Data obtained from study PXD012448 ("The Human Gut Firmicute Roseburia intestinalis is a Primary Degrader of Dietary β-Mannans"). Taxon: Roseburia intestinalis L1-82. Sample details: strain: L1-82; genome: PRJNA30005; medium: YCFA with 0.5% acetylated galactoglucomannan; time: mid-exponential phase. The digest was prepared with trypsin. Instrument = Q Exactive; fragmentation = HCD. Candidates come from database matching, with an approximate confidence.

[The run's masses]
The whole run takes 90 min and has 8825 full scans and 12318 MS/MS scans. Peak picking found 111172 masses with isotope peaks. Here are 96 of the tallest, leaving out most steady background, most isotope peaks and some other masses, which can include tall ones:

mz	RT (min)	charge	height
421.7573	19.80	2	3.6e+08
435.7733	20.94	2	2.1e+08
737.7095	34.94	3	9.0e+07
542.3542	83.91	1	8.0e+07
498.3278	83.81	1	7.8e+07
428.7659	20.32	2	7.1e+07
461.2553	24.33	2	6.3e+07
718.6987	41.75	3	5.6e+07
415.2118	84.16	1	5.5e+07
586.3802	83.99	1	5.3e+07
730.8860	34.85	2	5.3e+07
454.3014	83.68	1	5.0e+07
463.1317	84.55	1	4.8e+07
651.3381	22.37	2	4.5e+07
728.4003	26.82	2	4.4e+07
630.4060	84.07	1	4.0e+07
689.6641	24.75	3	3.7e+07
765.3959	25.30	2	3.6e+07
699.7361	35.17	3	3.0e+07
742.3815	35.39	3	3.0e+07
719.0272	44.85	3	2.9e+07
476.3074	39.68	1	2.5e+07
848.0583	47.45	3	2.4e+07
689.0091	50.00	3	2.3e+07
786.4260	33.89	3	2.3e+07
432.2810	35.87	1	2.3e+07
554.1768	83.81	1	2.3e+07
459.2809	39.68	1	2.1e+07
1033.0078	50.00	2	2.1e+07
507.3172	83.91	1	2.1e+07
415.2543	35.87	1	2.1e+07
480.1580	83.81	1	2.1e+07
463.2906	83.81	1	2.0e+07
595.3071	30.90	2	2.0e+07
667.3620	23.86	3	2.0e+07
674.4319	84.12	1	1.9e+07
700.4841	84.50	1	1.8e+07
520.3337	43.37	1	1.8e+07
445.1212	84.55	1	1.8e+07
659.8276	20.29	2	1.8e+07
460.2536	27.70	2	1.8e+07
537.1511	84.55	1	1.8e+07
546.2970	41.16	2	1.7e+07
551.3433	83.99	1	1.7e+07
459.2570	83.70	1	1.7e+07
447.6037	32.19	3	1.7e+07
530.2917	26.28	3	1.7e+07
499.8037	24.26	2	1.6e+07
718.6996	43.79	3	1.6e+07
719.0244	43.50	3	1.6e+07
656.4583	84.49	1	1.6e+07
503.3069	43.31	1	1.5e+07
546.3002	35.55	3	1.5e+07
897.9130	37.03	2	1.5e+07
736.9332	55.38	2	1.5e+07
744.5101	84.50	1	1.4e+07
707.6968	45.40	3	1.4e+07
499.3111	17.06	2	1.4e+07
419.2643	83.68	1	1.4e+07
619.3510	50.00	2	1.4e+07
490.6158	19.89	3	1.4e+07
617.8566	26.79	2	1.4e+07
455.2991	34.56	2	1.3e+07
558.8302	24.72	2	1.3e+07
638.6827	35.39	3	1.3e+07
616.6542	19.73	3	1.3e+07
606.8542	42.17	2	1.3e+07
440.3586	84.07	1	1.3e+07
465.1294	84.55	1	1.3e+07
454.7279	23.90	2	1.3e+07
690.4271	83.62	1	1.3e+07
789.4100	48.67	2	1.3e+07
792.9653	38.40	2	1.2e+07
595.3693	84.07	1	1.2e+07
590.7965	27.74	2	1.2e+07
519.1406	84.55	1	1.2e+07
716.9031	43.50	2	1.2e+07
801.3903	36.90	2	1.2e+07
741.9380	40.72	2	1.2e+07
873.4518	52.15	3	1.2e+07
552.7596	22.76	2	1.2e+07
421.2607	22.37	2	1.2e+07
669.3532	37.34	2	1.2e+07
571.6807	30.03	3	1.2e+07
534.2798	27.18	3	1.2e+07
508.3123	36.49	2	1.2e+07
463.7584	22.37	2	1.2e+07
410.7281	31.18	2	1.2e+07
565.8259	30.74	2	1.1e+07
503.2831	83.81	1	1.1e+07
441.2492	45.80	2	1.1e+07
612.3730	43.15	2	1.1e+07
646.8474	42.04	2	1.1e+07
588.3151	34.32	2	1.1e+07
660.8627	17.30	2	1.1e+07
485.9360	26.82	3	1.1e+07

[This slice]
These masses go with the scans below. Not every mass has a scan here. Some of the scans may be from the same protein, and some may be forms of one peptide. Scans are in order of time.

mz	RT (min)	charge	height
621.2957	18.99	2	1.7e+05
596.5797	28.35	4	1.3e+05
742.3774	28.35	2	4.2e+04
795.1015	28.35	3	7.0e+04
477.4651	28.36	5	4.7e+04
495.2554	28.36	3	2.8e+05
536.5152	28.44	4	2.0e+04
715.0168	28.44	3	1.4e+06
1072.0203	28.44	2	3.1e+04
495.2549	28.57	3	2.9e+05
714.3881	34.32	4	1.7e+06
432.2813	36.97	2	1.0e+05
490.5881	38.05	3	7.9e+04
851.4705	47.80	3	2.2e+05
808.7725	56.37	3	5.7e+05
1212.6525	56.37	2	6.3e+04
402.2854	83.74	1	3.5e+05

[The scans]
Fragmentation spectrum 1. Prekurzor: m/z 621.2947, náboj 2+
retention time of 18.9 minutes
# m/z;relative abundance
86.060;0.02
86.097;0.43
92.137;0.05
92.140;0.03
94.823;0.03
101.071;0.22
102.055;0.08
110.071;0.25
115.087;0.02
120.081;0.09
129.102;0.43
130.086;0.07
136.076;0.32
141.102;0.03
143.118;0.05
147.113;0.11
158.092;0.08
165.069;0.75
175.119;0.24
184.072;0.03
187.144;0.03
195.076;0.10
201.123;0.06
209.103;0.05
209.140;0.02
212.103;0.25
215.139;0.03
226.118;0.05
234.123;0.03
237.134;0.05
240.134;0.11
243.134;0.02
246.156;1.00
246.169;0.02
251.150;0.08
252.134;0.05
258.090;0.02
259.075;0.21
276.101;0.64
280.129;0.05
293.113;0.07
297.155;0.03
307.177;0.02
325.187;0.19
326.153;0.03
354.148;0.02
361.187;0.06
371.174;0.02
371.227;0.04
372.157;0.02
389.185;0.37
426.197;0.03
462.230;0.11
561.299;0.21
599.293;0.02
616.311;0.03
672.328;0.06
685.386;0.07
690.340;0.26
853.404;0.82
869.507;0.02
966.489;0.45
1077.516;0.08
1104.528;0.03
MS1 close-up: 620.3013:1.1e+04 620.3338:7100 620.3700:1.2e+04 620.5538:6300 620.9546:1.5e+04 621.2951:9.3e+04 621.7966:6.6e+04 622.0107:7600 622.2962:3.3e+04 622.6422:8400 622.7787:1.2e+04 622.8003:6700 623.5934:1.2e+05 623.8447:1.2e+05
What each peak is: 86.097 L/I immonium, 101.071 Q immonium, 102.055 E immonium, 136.076 Y immonium, 158.092 y1-17, 175.119 y1, 201.123 internal-VT, 212.103 b2-64, 246.156 y2, 258.090 b2-18, 259.075 b2-17, 276.101 b2, 293.113 internal-YE, 325.187 b3-64, 361.187 y3, 371.174 b3-18, 372.157 b3-17, 389.185 b3, 462.230 y4, 561.299 y5, 672.328 y6-18, 690.340 y6, 853.404 y7, 966.489 y8, 1077.516 y9-17
First choice: M(+15.99)QIYEVTDAR 99%
Source protein: DUF4867 domain-containing protein (RIL182_01264, C7GDQ8)

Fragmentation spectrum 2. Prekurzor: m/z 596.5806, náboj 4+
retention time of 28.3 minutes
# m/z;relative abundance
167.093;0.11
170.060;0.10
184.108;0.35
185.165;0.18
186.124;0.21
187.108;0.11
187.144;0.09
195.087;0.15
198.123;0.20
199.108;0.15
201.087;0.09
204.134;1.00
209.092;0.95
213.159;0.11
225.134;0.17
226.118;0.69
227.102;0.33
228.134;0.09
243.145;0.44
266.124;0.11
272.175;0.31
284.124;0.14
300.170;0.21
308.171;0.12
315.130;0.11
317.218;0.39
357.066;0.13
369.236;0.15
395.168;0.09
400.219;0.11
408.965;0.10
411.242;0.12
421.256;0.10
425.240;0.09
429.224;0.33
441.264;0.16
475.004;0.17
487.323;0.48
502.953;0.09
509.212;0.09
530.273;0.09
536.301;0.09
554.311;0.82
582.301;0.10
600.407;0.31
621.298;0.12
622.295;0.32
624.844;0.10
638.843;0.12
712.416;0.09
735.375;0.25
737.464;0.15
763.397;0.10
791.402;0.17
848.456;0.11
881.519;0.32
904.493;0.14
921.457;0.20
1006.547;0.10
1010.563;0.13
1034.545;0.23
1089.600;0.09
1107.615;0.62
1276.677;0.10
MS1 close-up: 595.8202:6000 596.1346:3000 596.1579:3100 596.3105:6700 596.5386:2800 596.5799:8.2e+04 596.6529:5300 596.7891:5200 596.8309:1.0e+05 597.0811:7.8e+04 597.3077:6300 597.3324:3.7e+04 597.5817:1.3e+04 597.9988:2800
What each peak is: 167.093 internal-GH-28, 186.124 y2-18, 187.108 y2-17, 195.087 internal-GH, 199.108 internal-PE-28, 201.087 internal-AE, 204.134 y2, 209.092 internal-PE-18, 225.134 b2-18, 226.118 b2-17, 227.102 internal-PE, 228.134 internal-GGL, 243.145 b2, 266.124 internal-GHA, 272.175 internal-WL-28, 284.124 internal-PEG, 300.170 internal-WL, 308.171 internal-IGH, 315.130 internal-AEGG, 317.218 y3, 369.236 y7^2, 395.168 internal-GHAE, 421.256 internal-LIGH, 425.240 b7^2, 429.224 b3, 441.264 y9^2, 487.323 y5, 554.311 y11^2, 582.301 b11^2, 600.407 y6, 621.298 internal-PEGSHI, 638.843 b12^2, 712.416 b6, 737.464 y7, 881.519 y9, 1010.563 y10, 1089.600 y11-18, 1107.615 y11, 1276.677 b12
First choice: NKWLIGHAEGGLPEGSHIGLIGK 99%
Source protein: DUF4867 domain-containing protein (RIL182_01264, C7GDQ8)

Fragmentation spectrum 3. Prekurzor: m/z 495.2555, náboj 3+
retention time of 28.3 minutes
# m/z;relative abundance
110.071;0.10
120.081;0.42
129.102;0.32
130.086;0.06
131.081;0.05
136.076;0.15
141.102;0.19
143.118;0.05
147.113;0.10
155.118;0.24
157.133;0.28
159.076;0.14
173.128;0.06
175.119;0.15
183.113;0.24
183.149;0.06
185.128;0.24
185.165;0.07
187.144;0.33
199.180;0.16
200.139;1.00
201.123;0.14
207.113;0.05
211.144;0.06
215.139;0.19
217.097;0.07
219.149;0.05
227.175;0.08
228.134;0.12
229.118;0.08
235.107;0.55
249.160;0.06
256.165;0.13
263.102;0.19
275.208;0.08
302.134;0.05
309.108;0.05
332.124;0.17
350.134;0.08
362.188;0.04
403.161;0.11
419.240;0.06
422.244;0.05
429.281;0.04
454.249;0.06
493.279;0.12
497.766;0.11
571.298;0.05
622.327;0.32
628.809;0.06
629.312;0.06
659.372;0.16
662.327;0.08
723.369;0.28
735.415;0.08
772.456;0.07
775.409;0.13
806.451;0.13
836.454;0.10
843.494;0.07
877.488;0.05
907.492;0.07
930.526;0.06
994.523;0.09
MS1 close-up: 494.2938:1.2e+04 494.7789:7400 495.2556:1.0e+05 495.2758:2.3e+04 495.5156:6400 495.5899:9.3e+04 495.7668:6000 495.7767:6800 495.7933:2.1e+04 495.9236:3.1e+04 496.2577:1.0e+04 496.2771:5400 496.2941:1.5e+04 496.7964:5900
What each peak is: 120.081 F immonium, 129.102 y1-18, 130.086 y1-17, 147.113 y1, 200.139 a2, 228.134 b2, 275.208 y2, 302.134 internal-TEA, 332.124 internal-DFS-18, 350.134 internal-DFS, 362.188 y6^2, 422.244 y3, 429.281 y4-64, 454.249 y8^2, 493.279 y4, 497.766 y9^2, 571.298 y10^2, 622.327 y5, 628.809 y11^2, 629.312 y11^2+i, 659.372 y6-64, 723.369 y6, 772.456 y7-64, 836.454 y7, 843.494 y8-64, 907.492 y8, 930.526 y9-64, 994.523 y9
First choice: NIDFSALTEAM(+15.99)KK 99%
Source protein: DUF4867 domain-containing protein (RIL182_01264, C7GDQ8)

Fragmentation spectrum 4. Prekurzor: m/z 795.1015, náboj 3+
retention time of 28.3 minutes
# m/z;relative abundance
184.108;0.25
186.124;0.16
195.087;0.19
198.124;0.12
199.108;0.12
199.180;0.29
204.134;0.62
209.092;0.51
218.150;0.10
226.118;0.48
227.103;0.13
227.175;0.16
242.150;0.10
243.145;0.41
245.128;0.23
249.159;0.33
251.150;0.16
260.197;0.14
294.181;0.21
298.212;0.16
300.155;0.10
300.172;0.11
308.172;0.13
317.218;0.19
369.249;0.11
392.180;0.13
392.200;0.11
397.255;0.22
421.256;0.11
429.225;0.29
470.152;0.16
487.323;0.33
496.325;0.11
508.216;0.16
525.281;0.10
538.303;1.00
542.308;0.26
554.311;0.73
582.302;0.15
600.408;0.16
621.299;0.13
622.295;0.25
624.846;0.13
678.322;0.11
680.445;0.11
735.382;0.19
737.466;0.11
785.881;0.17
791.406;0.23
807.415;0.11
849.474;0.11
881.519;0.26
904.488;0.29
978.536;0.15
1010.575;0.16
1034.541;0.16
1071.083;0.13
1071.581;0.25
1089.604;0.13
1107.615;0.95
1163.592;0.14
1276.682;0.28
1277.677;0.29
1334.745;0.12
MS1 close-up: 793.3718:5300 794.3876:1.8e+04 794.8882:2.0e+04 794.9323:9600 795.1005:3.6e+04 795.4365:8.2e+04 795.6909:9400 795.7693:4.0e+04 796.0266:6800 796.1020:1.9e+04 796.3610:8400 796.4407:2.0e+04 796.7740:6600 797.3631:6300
Same neutral mass as scan 2, at another charge and at about the same time. Shared peaks include that scan's y2, y3, y5, y6, y7, y9, y11 and y11^2.
What each peak is: 186.124 y2-18, 195.087 internal-GH, 199.108 internal-PE-28, 199.180 internal-LI-28, 204.134 y2, 209.092 internal-PE-18, 226.118 b2-17, 227.103 internal-PE, 227.175 internal-LI, 243.145 b2, 251.150 internal-HI, 300.172 internal-WL, 308.172 internal-IGH, 317.218 y3, 421.256 internal-LIGH, 429.225 b3, 487.323 y5, 508.216 internal-PEGSH, 525.281 b9^2, 542.308 b4, 554.311 y11^2, 582.302 b11^2, 600.408 y6, 621.299 internal-PEGSHI, 737.466 y7, 849.474 b7, 881.519 y9, 1071.083 y21^2, 1071.581 y21^2+i, 1089.604 y11-18, 1107.615 y11, 1163.592 b11, 1276.682 b12, 1277.677 b12+i, 1334.745 y14
First choice: NKWLIGHAEGGLPEGSHIGLIGK 99%
Source protein: DUF4867 domain-containing protein (RIL182_01264, C7GDQ8)

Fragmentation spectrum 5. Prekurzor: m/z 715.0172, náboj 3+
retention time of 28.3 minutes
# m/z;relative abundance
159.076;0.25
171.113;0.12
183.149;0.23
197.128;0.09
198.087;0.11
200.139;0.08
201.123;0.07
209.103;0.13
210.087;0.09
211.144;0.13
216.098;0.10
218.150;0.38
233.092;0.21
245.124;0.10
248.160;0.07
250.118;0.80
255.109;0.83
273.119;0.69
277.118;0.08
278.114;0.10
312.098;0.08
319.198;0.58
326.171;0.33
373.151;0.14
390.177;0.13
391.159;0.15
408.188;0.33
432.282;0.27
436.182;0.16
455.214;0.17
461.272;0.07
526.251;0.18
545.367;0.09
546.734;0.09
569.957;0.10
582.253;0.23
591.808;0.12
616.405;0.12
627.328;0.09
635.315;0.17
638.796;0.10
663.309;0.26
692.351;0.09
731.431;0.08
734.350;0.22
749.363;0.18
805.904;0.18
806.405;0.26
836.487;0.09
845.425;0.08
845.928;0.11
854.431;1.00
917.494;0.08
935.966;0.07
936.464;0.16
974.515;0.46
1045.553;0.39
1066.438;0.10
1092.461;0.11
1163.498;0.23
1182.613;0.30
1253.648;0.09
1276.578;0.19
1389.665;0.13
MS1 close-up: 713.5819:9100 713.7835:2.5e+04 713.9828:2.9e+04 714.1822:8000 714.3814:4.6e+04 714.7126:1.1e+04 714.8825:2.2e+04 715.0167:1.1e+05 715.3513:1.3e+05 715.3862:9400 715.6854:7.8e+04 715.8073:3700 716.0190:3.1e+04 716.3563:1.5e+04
What each peak is: 159.076 b2, 183.149 internal-PL-28, 198.087 internal-TN-18, 200.139 y2-18, 201.123 y2-17, 209.103 internal-AH, 211.144 internal-PL, 216.098 internal-TN, 218.150 y2, 245.124 a3, 250.118 internal-NY-28, 255.109 b3-18, 273.119 b3, 278.114 internal-NY, 319.198 y3, 326.171 internal-PLD, 408.188 a4, 432.282 y4, 436.182 b4, 455.214 internal-PLDE, 526.251 internal-PLDEA, 545.367 y5, 591.808 y12^2, 616.405 y6, 627.328 y13^2, 663.309 internal-PLDEAH, 731.431 y7, 749.363 y15^2, 805.904 y16^2, 806.405 y16^2+i, 845.425 y17-18^2, 845.928 y17-18^2+i, 854.431 y17^2, 917.494 y9, 935.966 y18^2, 936.464 y18^2+i, 974.515 y10, 1045.553 y11, 1182.613 y12, 1253.648 y13
First choice: GTNYPLDEAHAGGEDALLTAK 99%
Source protein: DUF4867 domain-containing protein (RIL182_01264, C7GDQ8)

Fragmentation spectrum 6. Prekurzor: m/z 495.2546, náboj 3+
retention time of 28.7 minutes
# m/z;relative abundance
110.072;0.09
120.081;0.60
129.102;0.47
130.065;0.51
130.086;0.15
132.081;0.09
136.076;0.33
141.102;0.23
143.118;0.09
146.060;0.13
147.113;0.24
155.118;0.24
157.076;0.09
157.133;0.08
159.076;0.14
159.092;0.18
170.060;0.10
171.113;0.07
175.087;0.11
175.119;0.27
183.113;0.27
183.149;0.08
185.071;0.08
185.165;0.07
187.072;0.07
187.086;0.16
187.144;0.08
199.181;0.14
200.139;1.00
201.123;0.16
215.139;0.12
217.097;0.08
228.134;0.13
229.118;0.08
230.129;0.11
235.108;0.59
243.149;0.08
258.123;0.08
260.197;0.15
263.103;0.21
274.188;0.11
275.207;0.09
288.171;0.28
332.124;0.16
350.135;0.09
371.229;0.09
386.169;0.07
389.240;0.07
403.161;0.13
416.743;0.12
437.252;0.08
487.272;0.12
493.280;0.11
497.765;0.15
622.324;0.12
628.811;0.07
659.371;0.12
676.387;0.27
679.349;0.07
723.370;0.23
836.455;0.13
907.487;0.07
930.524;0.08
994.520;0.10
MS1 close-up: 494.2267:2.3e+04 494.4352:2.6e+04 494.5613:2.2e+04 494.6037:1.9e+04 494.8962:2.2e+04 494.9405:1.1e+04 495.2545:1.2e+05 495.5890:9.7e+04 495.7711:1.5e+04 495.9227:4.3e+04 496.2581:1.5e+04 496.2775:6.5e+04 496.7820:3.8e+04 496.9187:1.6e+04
Same precursor as scan 3 and at about the same time. Recurring here: that scan's y4, y5, y6, y7, y8, y9, y9^2 and y11^2.
What each peak is: 120.081 F immonium, 129.102 y1-18, 130.086 y1-17, 147.113 y1, 200.139 a2, 228.134 b2, 275.207 y2, 332.124 internal-DFS-18, 350.135 internal-DFS, 493.280 y4, 497.765 y9^2, 622.324 y5, 628.811 y11^2, 659.371 y6-64, 723.370 y6, 836.455 y7, 907.487 y8, 930.524 y9-64, 994.520 y9
First choice: NIDFSALTEAM(+15.99)KK 99%
Source protein: DUF4867 domain-containing protein (RIL182_01264, C7GDQ8)

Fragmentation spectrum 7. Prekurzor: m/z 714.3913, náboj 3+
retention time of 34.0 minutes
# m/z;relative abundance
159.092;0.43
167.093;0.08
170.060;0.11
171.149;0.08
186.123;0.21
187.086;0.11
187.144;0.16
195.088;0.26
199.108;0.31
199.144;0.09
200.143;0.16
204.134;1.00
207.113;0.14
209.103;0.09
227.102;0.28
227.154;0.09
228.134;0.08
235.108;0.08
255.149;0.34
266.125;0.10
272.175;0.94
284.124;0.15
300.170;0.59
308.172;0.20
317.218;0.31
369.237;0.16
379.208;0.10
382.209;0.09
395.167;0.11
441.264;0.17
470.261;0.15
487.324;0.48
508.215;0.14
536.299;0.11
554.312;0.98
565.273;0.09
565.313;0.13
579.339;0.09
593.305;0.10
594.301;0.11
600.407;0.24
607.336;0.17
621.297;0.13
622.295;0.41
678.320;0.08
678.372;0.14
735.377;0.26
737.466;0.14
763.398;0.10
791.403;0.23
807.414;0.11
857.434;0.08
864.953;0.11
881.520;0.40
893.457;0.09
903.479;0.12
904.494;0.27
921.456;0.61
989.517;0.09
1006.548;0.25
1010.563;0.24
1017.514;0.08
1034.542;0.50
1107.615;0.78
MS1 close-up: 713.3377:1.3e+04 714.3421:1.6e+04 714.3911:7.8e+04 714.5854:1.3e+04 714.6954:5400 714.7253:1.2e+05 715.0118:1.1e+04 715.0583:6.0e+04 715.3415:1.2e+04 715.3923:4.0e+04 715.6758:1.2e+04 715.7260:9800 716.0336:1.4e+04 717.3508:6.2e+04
Relative to scan 4, the neutral mass is about 242.13 Da lighter. Shared peaks include that scan's y2, y3, y5, y6, y7, y9, y11 and y11^2. Moved by the same mass: that scan's b4 to 300.170 (b2 here), b7 to 607.336 (b5 here), b11 to 921.456 (b9 here), b12 to 1034.542 (b10 here).
What each peak is: 159.092 W immonium, 167.093 internal-GH-28, 186.123 y2-18, 195.088 internal-GH, 199.108 internal-PE-28, 204.134 y2, 209.103 internal-HA, 227.102 internal-PE, 228.134 internal-GGL, 266.125 internal-GHA, 272.175 a2, 284.124 internal-PEG, 300.170 b2, 308.172 internal-IGH, 317.218 y3, 369.237 y7^2, 379.208 internal-IGHA, 395.167 internal-GHAE, 441.264 y9^2, 487.324 y5, 508.215 internal-PEGSH, 554.312 y11^2, 579.339 a5, 600.407 y6, 607.336 b5, 621.297 internal-PEGSHI, 678.372 b6, 737.466 y7, 807.414 b7, 864.953 y18^2, 881.520 y9, 893.457 a9, 921.456 b9, 1006.548 a10, 1010.563 y10, 1034.542 b10, 1107.615 y11
First choice: WLIGHAEGGLPEGSHIGLIGK 99%
Source protein: DUF4867 domain-containing protein (RIL182_01264, C7GDQ8)

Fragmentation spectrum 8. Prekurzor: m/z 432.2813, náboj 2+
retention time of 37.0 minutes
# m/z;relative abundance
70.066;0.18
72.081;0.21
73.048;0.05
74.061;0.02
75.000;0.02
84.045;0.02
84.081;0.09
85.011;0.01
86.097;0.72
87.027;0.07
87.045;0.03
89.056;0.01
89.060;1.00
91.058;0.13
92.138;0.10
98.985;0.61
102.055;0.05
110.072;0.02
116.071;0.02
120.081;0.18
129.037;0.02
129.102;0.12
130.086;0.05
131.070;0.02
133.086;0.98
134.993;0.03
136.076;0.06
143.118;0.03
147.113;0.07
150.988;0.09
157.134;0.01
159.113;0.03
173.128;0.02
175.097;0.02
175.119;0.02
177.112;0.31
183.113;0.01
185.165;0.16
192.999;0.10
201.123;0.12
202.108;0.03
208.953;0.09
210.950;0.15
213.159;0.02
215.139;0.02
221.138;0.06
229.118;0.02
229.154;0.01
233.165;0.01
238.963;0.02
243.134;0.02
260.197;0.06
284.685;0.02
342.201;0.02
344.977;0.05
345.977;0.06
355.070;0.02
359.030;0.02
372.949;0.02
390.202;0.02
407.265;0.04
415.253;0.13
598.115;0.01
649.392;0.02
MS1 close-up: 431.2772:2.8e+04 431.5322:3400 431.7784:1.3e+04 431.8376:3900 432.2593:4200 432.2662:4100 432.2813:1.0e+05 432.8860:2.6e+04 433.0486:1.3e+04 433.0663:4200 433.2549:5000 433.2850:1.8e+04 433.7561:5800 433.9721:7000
What each peak is: no assignments
First choice: none found

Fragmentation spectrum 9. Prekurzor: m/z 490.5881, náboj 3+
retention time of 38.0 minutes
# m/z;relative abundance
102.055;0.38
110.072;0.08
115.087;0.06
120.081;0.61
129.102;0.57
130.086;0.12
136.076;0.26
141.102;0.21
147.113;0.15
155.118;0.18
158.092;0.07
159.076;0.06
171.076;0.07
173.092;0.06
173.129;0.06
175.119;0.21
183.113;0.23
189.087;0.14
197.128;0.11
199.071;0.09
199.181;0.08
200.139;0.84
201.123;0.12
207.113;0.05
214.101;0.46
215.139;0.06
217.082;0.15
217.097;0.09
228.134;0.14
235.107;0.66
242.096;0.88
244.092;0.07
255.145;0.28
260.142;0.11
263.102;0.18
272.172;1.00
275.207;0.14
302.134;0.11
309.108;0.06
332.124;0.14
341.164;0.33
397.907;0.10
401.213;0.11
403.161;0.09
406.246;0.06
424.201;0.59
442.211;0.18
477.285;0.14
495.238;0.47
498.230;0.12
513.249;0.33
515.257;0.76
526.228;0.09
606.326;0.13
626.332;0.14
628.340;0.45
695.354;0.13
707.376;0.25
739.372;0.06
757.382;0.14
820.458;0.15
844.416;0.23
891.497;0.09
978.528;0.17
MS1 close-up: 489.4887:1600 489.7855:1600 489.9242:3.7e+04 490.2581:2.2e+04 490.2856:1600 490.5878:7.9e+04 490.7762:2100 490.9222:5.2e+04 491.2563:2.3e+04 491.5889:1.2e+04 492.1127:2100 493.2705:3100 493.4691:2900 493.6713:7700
What each peak is: 102.055 E immonium, 120.081 F immonium, 129.102 y1-18, 130.086 y1-17, 147.113 y1, 200.139 a2, 228.134 b2, 275.207 y2, 302.134 internal-TEA, 406.246 y3, 477.285 y4, 606.326 y5, 707.376 y6, 820.458 y7, 844.416 b8-18, 891.497 y8, 978.528 y9
First choice: NIDFSALTEAMKK picked at isotope +2 85%
Source protein: DUF4867 domain-containing protein (RIL182_01264, C7GDQ8)

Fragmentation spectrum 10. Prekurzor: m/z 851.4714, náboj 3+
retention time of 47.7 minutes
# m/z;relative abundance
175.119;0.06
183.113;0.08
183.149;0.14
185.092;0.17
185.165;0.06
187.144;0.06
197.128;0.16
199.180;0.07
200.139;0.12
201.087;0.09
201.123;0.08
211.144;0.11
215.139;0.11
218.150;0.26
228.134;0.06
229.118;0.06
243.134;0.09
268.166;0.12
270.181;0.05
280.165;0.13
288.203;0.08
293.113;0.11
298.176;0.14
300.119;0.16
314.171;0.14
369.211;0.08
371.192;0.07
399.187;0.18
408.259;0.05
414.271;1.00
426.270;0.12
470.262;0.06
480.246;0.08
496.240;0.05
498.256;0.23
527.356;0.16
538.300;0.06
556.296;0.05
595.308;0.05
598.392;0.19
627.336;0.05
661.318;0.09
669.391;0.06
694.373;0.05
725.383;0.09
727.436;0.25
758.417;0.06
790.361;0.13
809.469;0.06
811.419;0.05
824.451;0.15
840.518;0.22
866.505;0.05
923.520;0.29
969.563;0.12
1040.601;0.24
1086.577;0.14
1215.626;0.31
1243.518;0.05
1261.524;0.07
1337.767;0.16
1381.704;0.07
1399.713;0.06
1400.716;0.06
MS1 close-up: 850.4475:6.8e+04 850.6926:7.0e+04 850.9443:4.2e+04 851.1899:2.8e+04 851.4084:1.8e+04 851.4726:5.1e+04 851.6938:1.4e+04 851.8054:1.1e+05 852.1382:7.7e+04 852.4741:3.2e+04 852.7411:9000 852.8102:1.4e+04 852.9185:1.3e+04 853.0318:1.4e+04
What each peak is: 183.149 internal-LP-28, 185.092 internal-PS, 197.128 internal-PV, 200.139 y2-18, 201.087 internal-AE, 201.123 y2-17, 211.144 internal-LP, 215.139 internal-EL-28, 218.150 y2, 243.134 internal-EL, 268.166 internal-PVA, 280.165 internal-TPV-18, 293.113 internal-YE, 298.176 internal-TPV, 300.119 internal-PSD, 314.171 internal-DVV, 369.211 internal-PSIA, 399.187 internal-VPSD, 408.259 b4-18, 414.271 y4, 426.270 b4, 496.240 internal-PVPSD, 498.256 internal-PSDVV, 527.356 y5, 595.308 internal-PVPSDV, 598.392 y6, 661.318 internal-PSDVVY, 669.391 y13^2, 725.383 b7, 727.436 y7, 824.451 b8, 840.518 y8, 923.520 b9, 969.563 y9, 1040.601 y10, 1086.577 b10, 1215.626 b11, 1337.767 y13, 1381.704 b13-18, 1399.713 b13, 1400.716 b13+i
First choice: KTPVPSDVVYEPSIAELEALPVAK 99%
Source protein: DUF4867 domain-containing protein (RIL182_01264, C7GDQ8)

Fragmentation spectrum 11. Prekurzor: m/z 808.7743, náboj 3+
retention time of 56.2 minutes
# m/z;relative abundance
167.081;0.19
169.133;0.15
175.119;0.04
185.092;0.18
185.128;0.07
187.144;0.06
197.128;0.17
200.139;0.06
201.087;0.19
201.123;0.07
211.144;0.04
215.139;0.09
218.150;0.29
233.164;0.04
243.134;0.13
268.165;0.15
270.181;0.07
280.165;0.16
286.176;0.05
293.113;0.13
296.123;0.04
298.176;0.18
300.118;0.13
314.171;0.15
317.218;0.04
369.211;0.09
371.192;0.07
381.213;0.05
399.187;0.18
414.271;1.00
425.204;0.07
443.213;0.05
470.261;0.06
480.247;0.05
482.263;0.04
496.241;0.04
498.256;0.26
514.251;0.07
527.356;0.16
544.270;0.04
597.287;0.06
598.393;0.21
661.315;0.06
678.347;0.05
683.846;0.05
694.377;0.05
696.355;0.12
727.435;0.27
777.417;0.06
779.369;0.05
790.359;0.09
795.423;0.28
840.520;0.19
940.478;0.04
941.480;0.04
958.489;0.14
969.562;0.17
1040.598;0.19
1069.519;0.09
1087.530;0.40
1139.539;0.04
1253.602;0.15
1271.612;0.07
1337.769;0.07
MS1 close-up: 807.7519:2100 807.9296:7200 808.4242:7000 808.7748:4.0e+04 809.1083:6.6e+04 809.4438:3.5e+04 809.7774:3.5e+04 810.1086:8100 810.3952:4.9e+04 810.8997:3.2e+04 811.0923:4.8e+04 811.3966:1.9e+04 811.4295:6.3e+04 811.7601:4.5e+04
Compared with scan 10, this peptide measures about 128.09 Da lighter. Shared peaks include that scan's y4, y5, y6, y7, y8, y9, y10 and y13. Moved by the same mass: that scan's b4 to 298.176 (b3 here), b7 to 597.287 (b6 here), b8 to 696.355 (b7 here), b9 to 795.423 (b8 here), b10 to 958.489 (b9 here).
What each peak is: 167.081 internal-PS-18, 169.133 internal-PV-28, 185.092 internal-PS, 185.128 internal-IA, 197.128 internal-PV, 200.139 y2-18, 201.087 internal-AE, 201.123 y2-17, 211.144 internal-LP, 215.139 internal-EL-28, 218.150 y2, 243.134 internal-EL, 268.165 internal-PVA, 270.181 a3, 280.165 b3-18, 293.113 internal-YE, 298.176 b3, 300.118 internal-PSD, 314.171 internal-DVV, 317.218 y3, 369.211 internal-PSIA, 381.213 internal-PVPS, 399.187 internal-VPSD, 414.271 y4, 443.213 internal-AELE, 482.263 b5, 496.241 internal-PVPSD, 498.256 internal-PSDVV, 527.356 y5, 597.287 b6, 598.393 y6, 661.315 internal-PSDVVY, 678.347 b7-18, 696.355 b7, 727.435 y7, 777.417 b8-18, 795.423 b8, 840.520 y8, 940.478 b9-18, 941.480 b9-18+i, 958.489 b9, 969.562 y9, 1040.598 y10, 1069.519 b10-18, 1087.530 b10, 1253.602 b12-18, 1271.612 b12, 1337.769 y13
First choice: TPVPSDVVYEPSIAELEALPVAK 99%
Source protein: DUF4867 domain-containing protein (RIL182_01264, C7GDQ8)

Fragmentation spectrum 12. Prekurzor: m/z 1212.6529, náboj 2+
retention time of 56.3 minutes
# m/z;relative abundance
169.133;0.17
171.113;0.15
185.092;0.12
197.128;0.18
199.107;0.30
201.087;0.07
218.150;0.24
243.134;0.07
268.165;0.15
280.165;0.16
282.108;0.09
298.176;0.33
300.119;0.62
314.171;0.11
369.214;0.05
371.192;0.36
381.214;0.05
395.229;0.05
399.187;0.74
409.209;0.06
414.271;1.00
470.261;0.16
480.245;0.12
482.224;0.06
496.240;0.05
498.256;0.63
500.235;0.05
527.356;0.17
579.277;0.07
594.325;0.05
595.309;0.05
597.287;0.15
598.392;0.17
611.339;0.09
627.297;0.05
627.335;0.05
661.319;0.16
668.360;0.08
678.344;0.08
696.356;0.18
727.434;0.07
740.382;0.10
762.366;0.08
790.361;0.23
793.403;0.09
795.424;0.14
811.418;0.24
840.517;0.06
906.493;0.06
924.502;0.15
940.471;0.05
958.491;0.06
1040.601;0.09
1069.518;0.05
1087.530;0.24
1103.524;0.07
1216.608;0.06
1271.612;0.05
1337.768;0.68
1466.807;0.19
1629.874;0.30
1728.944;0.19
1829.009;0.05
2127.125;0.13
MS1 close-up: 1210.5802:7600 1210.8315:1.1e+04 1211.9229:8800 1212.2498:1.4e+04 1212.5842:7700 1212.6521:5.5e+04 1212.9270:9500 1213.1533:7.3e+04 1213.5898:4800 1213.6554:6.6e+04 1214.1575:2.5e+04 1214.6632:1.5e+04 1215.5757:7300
The same neutral mass as scan 11, in a different charge state and at about the same time. Recurring here: scan 11's y2, y4, y5, y6, y7, y8, y10 and y13.
What each peak is: 169.133 internal-PV-28, 171.113 a2, 185.092 internal-PS, 197.128 internal-PV, 199.107 b2, 201.087 internal-AE, 218.150 y2, 243.134 internal-EL, 268.165 internal-PVA, 280.165 b3-18, 282.108 internal-PSD-18, 298.176 b3, 300.119 internal-PSD, 314.171 internal-DVV, 369.214 internal-PSIA, 381.214 internal-PVPS, 395.229 b4, 399.187 internal-VPSD, 414.271 y4, 496.240 internal-PVPSD, 498.256 internal-PSDVV, 527.356 y5, 579.277 b6-18, 595.309 internal-PVPSDV, 597.287 b6, 598.392 y6, 611.339 internal-PSIAEL, 661.319 internal-PSDVVY, 668.360 a7, 678.344 b7-18, 696.356 b7, 727.434 y7, 795.424 b8, 840.517 y8, 940.471 b9-18, 958.491 b9, 1040.601 y10, 1069.518 b10-18, 1087.530 b10, 1271.612 b12, 1337.768 y13, 1466.807 y14, 1629.874 y15, 1728.944 y16, 2127.125 y20
First choice: TPVPSDVVYEPSIAELEALPVAK 99%
Source protein: DUF4867 domain-containing protein (RIL182_01264, C7GDQ8)

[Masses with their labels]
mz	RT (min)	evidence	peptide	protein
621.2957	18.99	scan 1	M(+15.99)QIYEVTDAR	DUF4867 domain-containing protein (C7GDQ8)
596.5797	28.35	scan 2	NKWLIGHAEGGLPEGSHIGLIGK	DUF4867 domain-containing protein (C7GDQ8)
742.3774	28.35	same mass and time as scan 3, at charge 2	NIDFSALTEAM(+15.99)KK	DUF4867 domain-containing protein (C7GDQ8)
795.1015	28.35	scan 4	NKWLIGHAEGGLPEGSHIGLIGK	DUF4867 domain-containing protein (C7GDQ8)
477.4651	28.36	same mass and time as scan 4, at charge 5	NKWLIGHAEGGLPEGSHIGLIGK	DUF4867 domain-containing protein (C7GDQ8)
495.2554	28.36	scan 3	NIDFSALTEAM(+15.99)KK	DUF4867 domain-containing protein (C7GDQ8)
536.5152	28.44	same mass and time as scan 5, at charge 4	GTNYPLDEAHAGGEDALLTAK	DUF4867 domain-containing protein (C7GDQ8)
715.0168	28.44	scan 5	GTNYPLDEAHAGGEDALLTAK	DUF4867 domain-containing protein (C7GDQ8)
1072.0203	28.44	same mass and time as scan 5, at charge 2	GTNYPLDEAHAGGEDALLTAK	DUF4867 domain-containing protein (C7GDQ8)
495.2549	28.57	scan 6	NIDFSALTEAM(+15.99)KK	DUF4867 domain-containing protein (C7GDQ8)
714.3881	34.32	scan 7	WLIGHAEGGLPEGSHIGLIGK	DUF4867 domain-containing protein (C7GDQ8)
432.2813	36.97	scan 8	unassigned	-
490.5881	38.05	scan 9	NIDFSALTEAMKK picked at isotope +2	DUF4867 domain-containing protein (C7GDQ8)
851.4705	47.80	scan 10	KTPVPSDVVYEPSIAELEALPVAK	DUF4867 domain-containing protein (C7GDQ8)
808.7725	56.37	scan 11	TPVPSDVVYEPSIAELEALPVAK	DUF4867 domain-containing protein (C7GDQ8)
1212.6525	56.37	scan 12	TPVPSDVVYEPSIAELEALPVAK	DUF4867 domain-containing protein (C7GDQ8)
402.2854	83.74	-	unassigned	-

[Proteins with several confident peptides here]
- Scans 1, 2, 3, 4, 5, 6, 7, 9, 10, 11 and 12: 7 peptides of DUF4867 domain-containing protein (RIL182_01264, C7GDQ8). These scans cover residues 1-10, 20-55 and 157-200 of its 206 residues.